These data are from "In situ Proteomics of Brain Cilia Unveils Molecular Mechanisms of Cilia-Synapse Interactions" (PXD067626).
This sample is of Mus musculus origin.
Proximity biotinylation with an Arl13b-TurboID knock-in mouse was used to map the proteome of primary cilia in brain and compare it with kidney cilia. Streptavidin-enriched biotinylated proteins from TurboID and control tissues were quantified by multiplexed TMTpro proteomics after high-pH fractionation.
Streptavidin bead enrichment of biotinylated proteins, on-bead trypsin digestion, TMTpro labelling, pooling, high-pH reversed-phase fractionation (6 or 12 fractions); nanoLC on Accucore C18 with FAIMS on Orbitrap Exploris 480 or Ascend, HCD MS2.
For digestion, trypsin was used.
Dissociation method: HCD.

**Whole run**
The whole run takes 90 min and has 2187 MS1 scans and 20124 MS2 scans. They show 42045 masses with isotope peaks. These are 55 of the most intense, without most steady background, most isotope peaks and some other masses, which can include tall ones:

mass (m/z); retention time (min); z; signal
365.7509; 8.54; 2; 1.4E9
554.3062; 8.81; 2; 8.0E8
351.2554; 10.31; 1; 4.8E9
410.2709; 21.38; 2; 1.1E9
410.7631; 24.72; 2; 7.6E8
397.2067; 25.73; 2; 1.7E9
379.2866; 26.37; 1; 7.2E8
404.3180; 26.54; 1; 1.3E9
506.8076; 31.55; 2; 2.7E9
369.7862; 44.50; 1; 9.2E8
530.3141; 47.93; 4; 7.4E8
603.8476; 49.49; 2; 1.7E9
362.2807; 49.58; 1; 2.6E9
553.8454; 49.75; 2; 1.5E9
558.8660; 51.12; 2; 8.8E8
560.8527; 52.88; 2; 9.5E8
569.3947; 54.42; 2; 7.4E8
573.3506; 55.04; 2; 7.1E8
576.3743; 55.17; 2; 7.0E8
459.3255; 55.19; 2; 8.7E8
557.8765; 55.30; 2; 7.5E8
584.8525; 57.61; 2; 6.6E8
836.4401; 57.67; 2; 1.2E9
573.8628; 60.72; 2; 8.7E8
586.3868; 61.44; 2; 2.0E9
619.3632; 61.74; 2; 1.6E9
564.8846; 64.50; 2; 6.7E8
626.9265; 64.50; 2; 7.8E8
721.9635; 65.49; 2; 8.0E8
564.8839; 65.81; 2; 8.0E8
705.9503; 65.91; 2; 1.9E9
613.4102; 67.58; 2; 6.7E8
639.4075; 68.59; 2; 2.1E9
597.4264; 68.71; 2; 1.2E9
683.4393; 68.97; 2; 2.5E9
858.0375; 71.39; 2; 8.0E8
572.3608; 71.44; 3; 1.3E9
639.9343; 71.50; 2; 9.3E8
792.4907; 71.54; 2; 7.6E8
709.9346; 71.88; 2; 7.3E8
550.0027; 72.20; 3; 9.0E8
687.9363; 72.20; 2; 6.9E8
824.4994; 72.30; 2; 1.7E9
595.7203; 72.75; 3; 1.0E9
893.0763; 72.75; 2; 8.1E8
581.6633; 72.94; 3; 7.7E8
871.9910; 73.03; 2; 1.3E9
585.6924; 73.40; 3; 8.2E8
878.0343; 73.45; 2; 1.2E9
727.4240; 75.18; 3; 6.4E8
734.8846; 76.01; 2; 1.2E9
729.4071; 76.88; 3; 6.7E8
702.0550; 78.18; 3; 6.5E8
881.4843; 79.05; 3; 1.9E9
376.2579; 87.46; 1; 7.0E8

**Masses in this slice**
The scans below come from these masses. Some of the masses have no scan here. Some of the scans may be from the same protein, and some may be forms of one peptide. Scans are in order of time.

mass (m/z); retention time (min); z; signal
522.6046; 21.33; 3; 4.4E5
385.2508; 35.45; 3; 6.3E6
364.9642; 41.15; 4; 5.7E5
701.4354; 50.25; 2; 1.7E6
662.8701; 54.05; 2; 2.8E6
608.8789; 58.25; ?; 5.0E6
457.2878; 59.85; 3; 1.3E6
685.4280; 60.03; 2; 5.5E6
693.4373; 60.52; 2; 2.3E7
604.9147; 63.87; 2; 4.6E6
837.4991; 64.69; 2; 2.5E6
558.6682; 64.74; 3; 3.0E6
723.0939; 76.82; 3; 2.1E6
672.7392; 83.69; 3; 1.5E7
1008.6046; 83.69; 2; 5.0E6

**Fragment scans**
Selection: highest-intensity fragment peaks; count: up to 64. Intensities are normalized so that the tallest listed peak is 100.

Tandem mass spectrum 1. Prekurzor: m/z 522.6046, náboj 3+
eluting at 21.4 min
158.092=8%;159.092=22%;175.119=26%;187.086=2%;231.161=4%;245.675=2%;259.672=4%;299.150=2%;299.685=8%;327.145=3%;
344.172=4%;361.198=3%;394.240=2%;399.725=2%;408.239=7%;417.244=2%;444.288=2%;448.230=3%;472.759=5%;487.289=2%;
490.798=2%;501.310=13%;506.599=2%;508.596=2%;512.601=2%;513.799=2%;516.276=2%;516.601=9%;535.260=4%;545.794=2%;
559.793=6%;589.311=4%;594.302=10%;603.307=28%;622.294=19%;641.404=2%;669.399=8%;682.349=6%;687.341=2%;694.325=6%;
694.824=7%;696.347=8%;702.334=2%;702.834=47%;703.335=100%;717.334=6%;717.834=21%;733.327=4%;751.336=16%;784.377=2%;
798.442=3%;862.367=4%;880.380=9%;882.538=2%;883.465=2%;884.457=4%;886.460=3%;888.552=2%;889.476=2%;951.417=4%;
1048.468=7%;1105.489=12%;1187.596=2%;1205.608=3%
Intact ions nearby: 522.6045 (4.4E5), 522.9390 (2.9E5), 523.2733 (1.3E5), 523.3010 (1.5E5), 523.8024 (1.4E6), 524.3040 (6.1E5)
Proposed peptide: [+304.2071]-RGPAEESSSWR (prob. 0.99)
Source protein: Eukaryotic translation initiation factor 3 subunit A (Eif3a, P23116)
What each peak is: y(1)-NH3 = 158.092, immonium W = 159.092, y(1) = 175.119, b(1)++ = 231.161, b(2)++ = 259.672, b(3)-NH3++ = 299.685, y(2)-NH3 = 344.172, y(2) = 361.198, b(5)-NH3++ = 399.725, b(5)++ = 408.239, y(3) = 448.230, b(6)++ = 472.759, b(2)-NH3 = 501.310, b(7)++ = 516.276, precursor-H2O+++ = 516.601, y(4) = 535.260, b(8)++ = 559.793, b(9)-H2O++ = 594.302, b(9)++ = 603.307, y(5) = 622.294, b(4)-NH3 = 669.399, b(10)-H2O++ = 687.341, b(10)++ = 696.347, y(6)-H2O = 733.327, y(6) = 751.336, b(5)-NH3 = 798.442, y(7)-H2O = 862.367, y(7) = 880.380, y(8) = 951.417, y(9) = 1048.468, y(10) = 1105.489, b(9)-H2O = 1187.596, b(9) = 1205.608

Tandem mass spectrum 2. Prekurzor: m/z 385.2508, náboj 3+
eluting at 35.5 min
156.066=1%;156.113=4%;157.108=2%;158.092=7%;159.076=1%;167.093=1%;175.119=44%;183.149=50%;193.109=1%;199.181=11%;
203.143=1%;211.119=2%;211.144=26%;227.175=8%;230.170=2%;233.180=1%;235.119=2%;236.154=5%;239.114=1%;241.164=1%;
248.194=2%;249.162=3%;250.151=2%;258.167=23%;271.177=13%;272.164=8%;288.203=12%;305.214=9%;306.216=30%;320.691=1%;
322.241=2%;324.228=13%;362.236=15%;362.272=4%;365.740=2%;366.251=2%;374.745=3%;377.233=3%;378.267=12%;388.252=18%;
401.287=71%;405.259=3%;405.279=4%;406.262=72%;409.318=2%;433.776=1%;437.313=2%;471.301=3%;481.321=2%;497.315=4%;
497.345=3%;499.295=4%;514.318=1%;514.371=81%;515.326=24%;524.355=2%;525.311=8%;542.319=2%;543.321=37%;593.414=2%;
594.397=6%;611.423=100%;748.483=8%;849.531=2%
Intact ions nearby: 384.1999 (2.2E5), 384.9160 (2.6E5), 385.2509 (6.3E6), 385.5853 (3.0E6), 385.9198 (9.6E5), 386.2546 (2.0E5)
Proposed peptide: [+304.2071]-THPLLIR (prob. 0.85); alternatively [+304.2071]-THPLLLR (prob. 0.15)
Source protein: DmX-like protein 2 (Dmxl2, Q8BPN8) (or a close relative)
What each peak is (first sequence): y(1)-H2O = 157.108, y(1)-NH3 = 158.092, y(1) = 175.119, internal PL-CO = 183.149, internal LL-CO = 199.181, internal PL = 211.144, internal LL = 227.175, internal HP = 235.119, y(2)-NH3 = 271.177, b(2)++ = 272.164, y(2) = 288.203, cleaved tag = 305.214, y(5)++ = 306.216, b(3)++ = 320.691, internal PLL = 324.228, y(6)++ = 374.745, b(4)++ = 377.233, a(1) = 378.267, y(3) = 401.287, b(1) = 406.262, b(5)++ = 433.776, internal PLLI = 437.313, y(4)-NH3 = 497.345, y(4) = 514.371, a(2) = 515.326, b(2)-H2O = 525.311, b(2) = 543.321, y(5)-NH3 = 594.397, y(5) = 611.423, y(6) = 748.483

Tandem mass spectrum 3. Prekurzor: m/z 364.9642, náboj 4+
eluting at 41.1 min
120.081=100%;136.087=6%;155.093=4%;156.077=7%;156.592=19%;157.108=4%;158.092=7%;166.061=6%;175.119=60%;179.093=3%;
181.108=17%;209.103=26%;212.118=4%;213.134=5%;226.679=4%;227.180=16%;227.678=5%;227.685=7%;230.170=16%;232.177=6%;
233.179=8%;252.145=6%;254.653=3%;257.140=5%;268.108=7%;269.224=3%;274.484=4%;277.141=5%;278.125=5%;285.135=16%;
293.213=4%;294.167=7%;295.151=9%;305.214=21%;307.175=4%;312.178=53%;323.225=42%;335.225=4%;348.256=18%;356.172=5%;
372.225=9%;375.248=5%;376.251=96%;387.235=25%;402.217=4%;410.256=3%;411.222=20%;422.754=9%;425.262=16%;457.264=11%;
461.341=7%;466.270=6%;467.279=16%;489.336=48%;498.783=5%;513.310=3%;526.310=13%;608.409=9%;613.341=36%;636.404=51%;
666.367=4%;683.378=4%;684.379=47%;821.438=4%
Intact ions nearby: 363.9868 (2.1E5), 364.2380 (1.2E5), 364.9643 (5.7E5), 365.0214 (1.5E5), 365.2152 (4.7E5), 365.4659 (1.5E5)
Proposed peptide: [+304.2071]-ALFHASTLHR (prob. 0.99)
Source protein: Eukaryotic translation initiation factor 3 subunit A (Eif3a, P23116)
What each peak is: immonium F = 120.081, y(2)++ = 156.592, y(1)-H2O = 157.108, y(1)-NH3 = 158.092, y(1) = 175.119, internal HA-CO = 181.108, internal HA = 209.103, y(3)++ = 213.134, y(4)-H2O++ = 254.653, internal FH-CO = 257.140, y(7)+++ = 274.484, internal FH = 285.135, y(2)-H2O = 294.167, y(2)-NH3 = 295.151, cleaved tag = 305.214, y(5)++ = 307.175, y(2) = 312.178, a(1) = 348.256, internal FHA = 356.172, b(1) = 376.251, b(4)++ = 387.235, y(7)-H2O++ = 402.217, y(7)++ = 411.222, b(5)++ = 422.754, y(3) = 425.262, b(6)-H2O++ = 457.264, a(2) = 461.341, b(6)++ = 466.270, b(2) = 489.336, y(4) = 526.310, a(3) = 608.409, y(5) = 613.341, b(3) = 636.404, y(6)-H2O = 666.367, y(6) = 684.379, y(7) = 821.438

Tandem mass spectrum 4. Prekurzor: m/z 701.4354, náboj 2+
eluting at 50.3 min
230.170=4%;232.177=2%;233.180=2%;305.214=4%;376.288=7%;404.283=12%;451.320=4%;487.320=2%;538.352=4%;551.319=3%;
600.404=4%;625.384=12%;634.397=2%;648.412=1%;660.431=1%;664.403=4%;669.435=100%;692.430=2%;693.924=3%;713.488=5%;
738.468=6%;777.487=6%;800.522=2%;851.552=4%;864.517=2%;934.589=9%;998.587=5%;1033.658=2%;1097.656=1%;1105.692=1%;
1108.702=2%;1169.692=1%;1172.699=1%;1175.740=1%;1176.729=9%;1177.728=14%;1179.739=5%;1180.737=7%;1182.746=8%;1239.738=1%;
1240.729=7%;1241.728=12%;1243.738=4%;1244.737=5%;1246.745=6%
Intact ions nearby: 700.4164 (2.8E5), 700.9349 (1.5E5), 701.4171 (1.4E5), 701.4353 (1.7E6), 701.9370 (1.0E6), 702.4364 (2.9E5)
Proposed peptide: [+304.2071]-VM[+15.9949]LISSK[+304.2071] (prob. 0.99)
Source protein: NMDA receptor synaptonuclear signaling and neuronal migration factor (Nsmf, Q99NF2)
What each peak is: cleaved tag = 305.214, a(1) = 376.288, b(1) = 404.283, y(1) = 451.320, b(2)-CH4SO = 487.320, y(2) = 538.352, b(2) = 551.319, b(3)-CH4SO = 600.404, y(3) = 625.384, b(3) = 664.403, precursor-CH4SO++ = 669.435, precursor-H2O++ = 692.430, b(4)-CH4SO = 713.488, y(4) = 738.468, b(4) = 777.487, b(5)-CH4SO = 800.522, y(5) = 851.552, b(5) = 864.517, y(6)-CH4SO = 934.589, y(6) = 998.587

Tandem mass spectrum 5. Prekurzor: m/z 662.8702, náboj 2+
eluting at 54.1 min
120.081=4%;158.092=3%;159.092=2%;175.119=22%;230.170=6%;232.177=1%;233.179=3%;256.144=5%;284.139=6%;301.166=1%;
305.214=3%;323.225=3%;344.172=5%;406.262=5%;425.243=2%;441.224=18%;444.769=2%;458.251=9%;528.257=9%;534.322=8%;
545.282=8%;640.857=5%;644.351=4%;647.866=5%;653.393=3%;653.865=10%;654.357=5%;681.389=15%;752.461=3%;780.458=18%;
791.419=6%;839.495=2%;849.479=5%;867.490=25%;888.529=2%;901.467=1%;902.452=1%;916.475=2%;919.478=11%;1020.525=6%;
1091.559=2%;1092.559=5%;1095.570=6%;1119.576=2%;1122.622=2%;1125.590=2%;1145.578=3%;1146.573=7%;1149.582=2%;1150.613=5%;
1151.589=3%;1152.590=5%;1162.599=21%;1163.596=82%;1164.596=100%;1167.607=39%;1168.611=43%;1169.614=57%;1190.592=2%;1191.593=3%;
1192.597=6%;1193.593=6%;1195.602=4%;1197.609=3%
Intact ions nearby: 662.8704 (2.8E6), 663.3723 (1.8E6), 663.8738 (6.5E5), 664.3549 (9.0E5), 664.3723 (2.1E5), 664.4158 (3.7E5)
Proposed peptide: [+304.2071]-TQFVSPWR (prob. 0.99)
Source protein: AP-3 complex subunit beta-1 (Ap3b1, Q9Z1T1)
What each peak is: immonium F = 120.081, y(1)-NH3 = 158.092, immonium W = 159.092, y(1) = 175.119, cleaved tag = 305.214, y(2)-NH3 = 344.172, b(1) = 406.262, y(3)-NH3 = 441.224, y(3) = 458.251, y(4)-NH3 = 528.257, b(2) = 534.322, y(4) = 545.282, y(5) = 644.351, a(3) = 653.393, precursor-H2O++ = 653.865, precursor-NH3++ = 654.357, b(3) = 681.389, a(4) = 752.461, b(4) = 780.458, y(6) = 791.419, a(5) = 839.495, b(5)-H2O = 849.479, b(5) = 867.490, y(7)-H2O = 901.467, y(7)-NH3 = 902.452, y(7) = 919.478, a(7) = 1122.622, b(7) = 1150.613

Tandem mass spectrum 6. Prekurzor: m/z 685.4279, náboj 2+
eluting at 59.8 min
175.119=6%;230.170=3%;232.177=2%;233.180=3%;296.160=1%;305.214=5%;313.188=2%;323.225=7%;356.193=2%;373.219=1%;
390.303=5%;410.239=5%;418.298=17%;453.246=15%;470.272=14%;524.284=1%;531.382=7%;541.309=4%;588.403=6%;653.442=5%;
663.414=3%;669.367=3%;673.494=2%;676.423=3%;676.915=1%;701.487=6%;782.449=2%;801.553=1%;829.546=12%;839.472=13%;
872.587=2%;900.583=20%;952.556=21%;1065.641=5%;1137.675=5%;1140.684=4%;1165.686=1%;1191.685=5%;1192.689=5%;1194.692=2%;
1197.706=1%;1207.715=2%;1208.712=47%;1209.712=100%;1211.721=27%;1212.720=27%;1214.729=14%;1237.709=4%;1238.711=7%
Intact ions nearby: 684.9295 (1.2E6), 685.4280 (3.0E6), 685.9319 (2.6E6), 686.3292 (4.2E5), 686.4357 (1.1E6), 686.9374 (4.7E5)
Proposed peptide: [+304.2071]-LLGLQAPPTR (prob. 0.99)
Source protein: Eukaryotic translation initiation factor 3 subunit A (Eif3a, P23116)
What each peak is: y(1) = 175.119, internal PPT = 296.160, cleaved tag = 305.214, internal LQA = 313.188, y(3)-NH3 = 356.193, y(3) = 373.219, a(1) = 390.303, internal LQAP = 410.239, b(1) = 418.298, y(4)-NH3 = 453.246, y(4) = 470.272, y(5)-NH3 = 524.284, b(2) = 531.382, y(5) = 541.309, b(3) = 588.403, y(6) = 669.367, a(4) = 673.494, precursor-H2O++ = 676.423, precursor-NH3++ = 676.915, b(4) = 701.487, y(7) = 782.449, a(5) = 801.553, b(5) = 829.546, y(8) = 839.472, a(6) = 872.587, b(6) = 900.583, y(9) = 952.556

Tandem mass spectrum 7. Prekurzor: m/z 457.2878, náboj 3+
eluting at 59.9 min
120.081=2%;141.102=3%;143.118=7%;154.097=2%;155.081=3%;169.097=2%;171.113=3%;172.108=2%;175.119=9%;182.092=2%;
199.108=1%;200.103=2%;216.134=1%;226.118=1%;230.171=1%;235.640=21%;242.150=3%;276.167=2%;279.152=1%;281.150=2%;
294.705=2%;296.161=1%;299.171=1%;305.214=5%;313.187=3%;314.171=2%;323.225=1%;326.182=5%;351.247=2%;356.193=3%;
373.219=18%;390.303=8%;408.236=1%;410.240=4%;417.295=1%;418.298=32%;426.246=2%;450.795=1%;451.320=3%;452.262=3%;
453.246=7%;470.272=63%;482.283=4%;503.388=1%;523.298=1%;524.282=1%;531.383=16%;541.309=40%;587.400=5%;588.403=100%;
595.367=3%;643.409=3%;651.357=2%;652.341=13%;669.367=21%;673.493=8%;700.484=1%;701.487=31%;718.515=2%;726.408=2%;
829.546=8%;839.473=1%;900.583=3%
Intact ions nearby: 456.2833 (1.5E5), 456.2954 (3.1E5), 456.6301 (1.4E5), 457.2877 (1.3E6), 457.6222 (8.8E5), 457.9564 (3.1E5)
Same neutral mass as scan 6, at another charge and at about the same time. The peaks in common include scan 6's b(5), b(6), y(1), y(3), y(4), y(5), y(6) and y(8).
Proposed peptide: [+304.2071]-LLGLQAPPTR (prob. 0.99)
Source protein: Eukaryotic translation initiation factor 3 subunit A (Eif3a, P23116)
What each peak is: internal AP-CO = 141.102, internal LG-CO = 143.118, internal AP = 169.097, internal LG = 171.113, internal QA-CO = 172.108, y(1) = 175.119, internal PT = 199.108, internal QA = 200.103, y(4)++ = 235.640, internal LQ = 242.150, y(2) = 276.167, internal PPT = 296.161, internal GLQ = 299.171, cleaved tag = 305.214, internal LQA = 313.187, y(6)-H2O++ = 326.182, y(3)-NH3 = 356.193, y(3) = 373.219, a(1) = 390.303, internal LQAP = 410.240, b(1) = 418.298, y(4)-H2O = 452.262, y(4)-NH3 = 453.246, y(4) = 470.272, a(2) = 503.388, y(5)-H2O = 523.298, y(5)-NH3 = 524.282, b(2) = 531.383, y(5) = 541.309, b(3) = 588.403, y(6)-H2O = 651.357, y(6)-NH3 = 652.341, y(6) = 669.367, a(4) = 673.493, b(4) = 701.487, b(5) = 829.546, y(8) = 839.473, b(6) = 900.583

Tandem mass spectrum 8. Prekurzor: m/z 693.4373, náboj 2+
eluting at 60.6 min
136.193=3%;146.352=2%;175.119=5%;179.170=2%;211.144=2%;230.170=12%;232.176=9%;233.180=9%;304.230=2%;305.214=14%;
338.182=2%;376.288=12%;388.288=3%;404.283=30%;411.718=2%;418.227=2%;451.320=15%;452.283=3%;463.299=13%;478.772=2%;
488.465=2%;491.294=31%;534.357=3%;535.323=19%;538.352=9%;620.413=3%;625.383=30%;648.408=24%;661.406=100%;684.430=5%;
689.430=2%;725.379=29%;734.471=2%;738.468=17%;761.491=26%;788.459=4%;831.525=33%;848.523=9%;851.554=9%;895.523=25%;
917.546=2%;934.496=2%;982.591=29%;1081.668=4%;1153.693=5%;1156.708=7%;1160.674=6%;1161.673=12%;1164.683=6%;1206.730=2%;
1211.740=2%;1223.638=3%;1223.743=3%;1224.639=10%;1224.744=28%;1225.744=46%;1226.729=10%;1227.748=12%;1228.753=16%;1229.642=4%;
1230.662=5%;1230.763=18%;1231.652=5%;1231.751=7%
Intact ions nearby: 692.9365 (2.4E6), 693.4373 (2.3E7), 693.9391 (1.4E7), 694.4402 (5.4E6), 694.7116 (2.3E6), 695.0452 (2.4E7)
Compared with scan 4, the neutral mass is about 16.00 Da lighter. Recurring here: scan 4's b(1), y(1), y(2), y(3), y(4) and y(5). Shifted by that mass: scan 4's b(2) to 535.323, b(3) to 648.408, b(4) to 761.491, b(5) to 848.523, y(6) to 982.591.
Proposed peptide: [+304.2071]-VMLISSK[+304.2071] (prob. 0.99)
Source protein: NMDA receptor synaptonuclear signaling and neuronal migration factor (Nsmf, Q99NF2)
What each peak is: cleaved tag = 305.214, a(1) = 376.288, b(1) = 404.283, y(1) = 451.320, b(2) = 535.323, y(2) = 538.352, a(3) = 620.413, y(3) = 625.383, b(3) = 648.408, precursor-H2O++ = 684.430, y(4) = 738.468, b(4) = 761.491, b(5) = 848.523, y(5) = 851.554, b(6)-H2O = 917.546, y(6) = 982.591

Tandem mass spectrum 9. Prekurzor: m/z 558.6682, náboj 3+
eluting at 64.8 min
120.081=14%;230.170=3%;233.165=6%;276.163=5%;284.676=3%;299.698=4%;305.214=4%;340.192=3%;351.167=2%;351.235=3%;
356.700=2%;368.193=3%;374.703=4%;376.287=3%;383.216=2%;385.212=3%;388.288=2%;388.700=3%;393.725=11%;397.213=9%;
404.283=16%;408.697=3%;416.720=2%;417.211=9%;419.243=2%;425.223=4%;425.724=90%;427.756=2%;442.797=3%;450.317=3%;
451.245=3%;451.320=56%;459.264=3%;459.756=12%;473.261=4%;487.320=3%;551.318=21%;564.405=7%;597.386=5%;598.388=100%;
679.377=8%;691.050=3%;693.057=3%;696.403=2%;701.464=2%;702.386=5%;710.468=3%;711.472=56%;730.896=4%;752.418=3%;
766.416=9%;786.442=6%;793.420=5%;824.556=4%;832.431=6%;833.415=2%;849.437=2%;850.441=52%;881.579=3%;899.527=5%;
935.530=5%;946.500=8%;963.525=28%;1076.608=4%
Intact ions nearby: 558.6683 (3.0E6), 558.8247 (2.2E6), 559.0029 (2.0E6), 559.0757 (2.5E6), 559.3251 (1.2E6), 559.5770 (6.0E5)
Proposed peptide: [+304.2071]-VM[+15.9949]QNGLLFK[+304.2071] (prob. 0.99)
Source protein: Glycerol-3-phosphate dehydrogenase 1-like protein (Gpd1l, Q3ULJ0)
What each peak is: immonium F = 120.081, y(2)++ = 299.698, cleaved tag = 305.214, a(1) = 376.287, b(1) = 404.283, y(1) = 451.320, b(2)-CH4SO = 487.320, b(2) = 551.318, y(2) = 598.388, b(3) = 679.377, y(3) = 711.472, b(5)-CH4SO = 786.442, b(4) = 793.420, y(4) = 824.556, b(5)-H2O = 832.431, b(5)-NH3 = 833.415, b(5) = 850.441, y(5) = 881.579, b(6)-CH4SO = 899.527, a(6) = 935.530, b(6)-NH3 = 946.500, b(6) = 963.525, b(7) = 1076.608

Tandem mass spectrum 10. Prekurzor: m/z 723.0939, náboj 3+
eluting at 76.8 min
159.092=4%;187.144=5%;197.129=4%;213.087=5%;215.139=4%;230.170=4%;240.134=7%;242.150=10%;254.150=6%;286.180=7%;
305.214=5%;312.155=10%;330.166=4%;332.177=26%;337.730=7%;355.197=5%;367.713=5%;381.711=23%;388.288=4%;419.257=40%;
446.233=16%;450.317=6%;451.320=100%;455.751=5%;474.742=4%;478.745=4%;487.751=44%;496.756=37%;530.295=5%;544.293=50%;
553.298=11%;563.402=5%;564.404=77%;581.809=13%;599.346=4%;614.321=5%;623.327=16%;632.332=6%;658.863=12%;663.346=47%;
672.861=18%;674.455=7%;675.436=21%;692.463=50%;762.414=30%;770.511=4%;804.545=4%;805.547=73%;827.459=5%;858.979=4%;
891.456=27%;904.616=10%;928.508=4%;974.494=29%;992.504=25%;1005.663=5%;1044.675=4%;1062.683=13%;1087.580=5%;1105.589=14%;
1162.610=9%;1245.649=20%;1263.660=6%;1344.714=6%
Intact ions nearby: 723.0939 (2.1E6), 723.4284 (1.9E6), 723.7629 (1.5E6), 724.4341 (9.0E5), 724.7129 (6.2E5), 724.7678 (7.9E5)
Proposed peptide: [+304.2071]-NPM[+15.9949]VETLGTVLQLK[+304.2071] (prob. 0.99)
Source protein: Tyrosine-protein phosphatase non-receptor type 11 (Ptpn11, P35235)
What each peak is: internal TL-CO = 187.144, internal TL-H2O = 197.129, internal TL = 215.139, internal LQ = 242.150, cleaved tag = 305.214, internal VET-H2O = 312.155, internal VET = 330.166, b(1) = 419.257, y(1) = 451.320, y(2) = 564.404, b(3)-CH4SO = 599.346, b(3) = 663.346, y(3)-H2O = 674.455, y(3)-NH3 = 675.436, y(3) = 692.463, b(4) = 762.414, y(4) = 805.547, b(5)-CH4SO = 827.459, b(5) = 891.456, y(5) = 904.616, b(6)-CH4SO = 928.508, b(6)-H2O = 974.494, b(6) = 992.504, y(6) = 1005.663, y(7)-H2O = 1044.675, y(7) = 1062.683, b(7)-H2O = 1087.580, b(7) = 1105.589, b(8) = 1162.610, b(9)-H2O = 1245.649, b(9) = 1263.660, b(10)-H2O = 1344.714

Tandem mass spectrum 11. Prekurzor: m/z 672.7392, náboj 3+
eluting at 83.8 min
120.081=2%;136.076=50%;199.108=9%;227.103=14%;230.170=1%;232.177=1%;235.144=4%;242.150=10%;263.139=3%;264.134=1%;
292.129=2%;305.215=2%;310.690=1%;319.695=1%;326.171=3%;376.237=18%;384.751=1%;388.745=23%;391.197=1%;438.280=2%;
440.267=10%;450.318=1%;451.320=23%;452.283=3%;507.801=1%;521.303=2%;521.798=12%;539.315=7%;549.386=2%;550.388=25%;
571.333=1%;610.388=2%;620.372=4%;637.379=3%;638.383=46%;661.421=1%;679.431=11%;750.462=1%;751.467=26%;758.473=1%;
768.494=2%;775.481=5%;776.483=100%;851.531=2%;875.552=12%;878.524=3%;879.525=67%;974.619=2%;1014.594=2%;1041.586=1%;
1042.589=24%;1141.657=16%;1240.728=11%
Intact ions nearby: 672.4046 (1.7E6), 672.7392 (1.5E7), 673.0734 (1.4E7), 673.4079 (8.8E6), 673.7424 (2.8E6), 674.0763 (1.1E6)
Proposed peptide: [+304.2071]-FSVLQYVVPEVK[+304.2071] (prob. 0.99)
Source protein: Eukaryotic translation initiation factor 3 subunit A (Eif3a, P23116)
What each peak is: immonium F = 120.081, immonium Y = 136.076, internal PE-CO = 199.108, internal PE = 227.103, internal YV-CO = 235.144, internal LQ = 242.150, internal YV = 263.139, internal QY-CO = 264.134, internal QY = 292.129, cleaved tag = 305.215, internal VPE = 326.171, y(4)++ = 388.745, internal QYV = 391.197, y(5)++ = 438.280, y(1) = 451.320, b(1) = 452.283, b(2)-H2O = 521.303, b(2) = 539.315, y(2) = 550.388, a(3) = 610.388, b(3)-H2O = 620.372, b(3) = 638.383, y(3)-H2O = 661.421, y(3) = 679.431, b(4) = 751.467, y(4)-H2O = 758.473, y(4) = 776.483, a(5) = 851.531, y(5) = 875.552, b(5) = 879.525, y(6) = 974.619, a(6) = 1014.594, b(6) = 1042.589, b(7) = 1141.657, b(8) = 1240.728

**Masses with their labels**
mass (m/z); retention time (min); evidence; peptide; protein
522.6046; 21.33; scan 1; [+304.2071]-RGPAEESSSWR; Eif3a
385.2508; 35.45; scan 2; [+304.2071]-THPLLIR; Dmxl2 (or a close relative)
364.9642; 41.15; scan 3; [+304.2071]-ALFHASTLHR; Eif3a
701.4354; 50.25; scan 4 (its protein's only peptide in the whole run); [+304.2071]-VM[+15.9949]LISSK[+304.2071]; Nsmf (rests on one peptide)
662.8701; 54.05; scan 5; [+304.2071]-TQFVSPWR; Ap3b1
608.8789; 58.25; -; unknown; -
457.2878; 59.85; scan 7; [+304.2071]-LLGLQAPPTR; Eif3a
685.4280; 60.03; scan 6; [+304.2071]-LLGLQAPPTR; Eif3a
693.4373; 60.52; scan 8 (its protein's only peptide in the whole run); [+304.2071]-VMLISSK[+304.2071]; Nsmf (rests on one peptide)
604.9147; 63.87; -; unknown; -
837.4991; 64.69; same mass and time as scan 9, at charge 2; [+304.2071]-VM[+15.9949]QNGLLFK[+304.2071]; Gpd1l
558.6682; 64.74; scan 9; [+304.2071]-VM[+15.9949]QNGLLFK[+304.2071]; Gpd1l
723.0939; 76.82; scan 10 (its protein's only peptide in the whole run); [+304.2071]-NPM[+15.9949]VETLGTVLQLK[+304.2071]; Ptpn11 (rests on one peptide)
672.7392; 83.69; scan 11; [+304.2071]-FSVLQYVVPEVK[+304.2071]; Eif3a
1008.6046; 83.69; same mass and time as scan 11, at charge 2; [+304.2071]-FSVLQYVVPEVK[+304.2071]; Eif3a

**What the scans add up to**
- Scans 1, 3, 6, 7 and 11: 4 peptides of Eukaryotic translation initiation factor 3 subunit A (Eif3a, P23116). These scans cover residues 289-298, 358-367, 377-388 and 1211-1221 of its 1344 residues.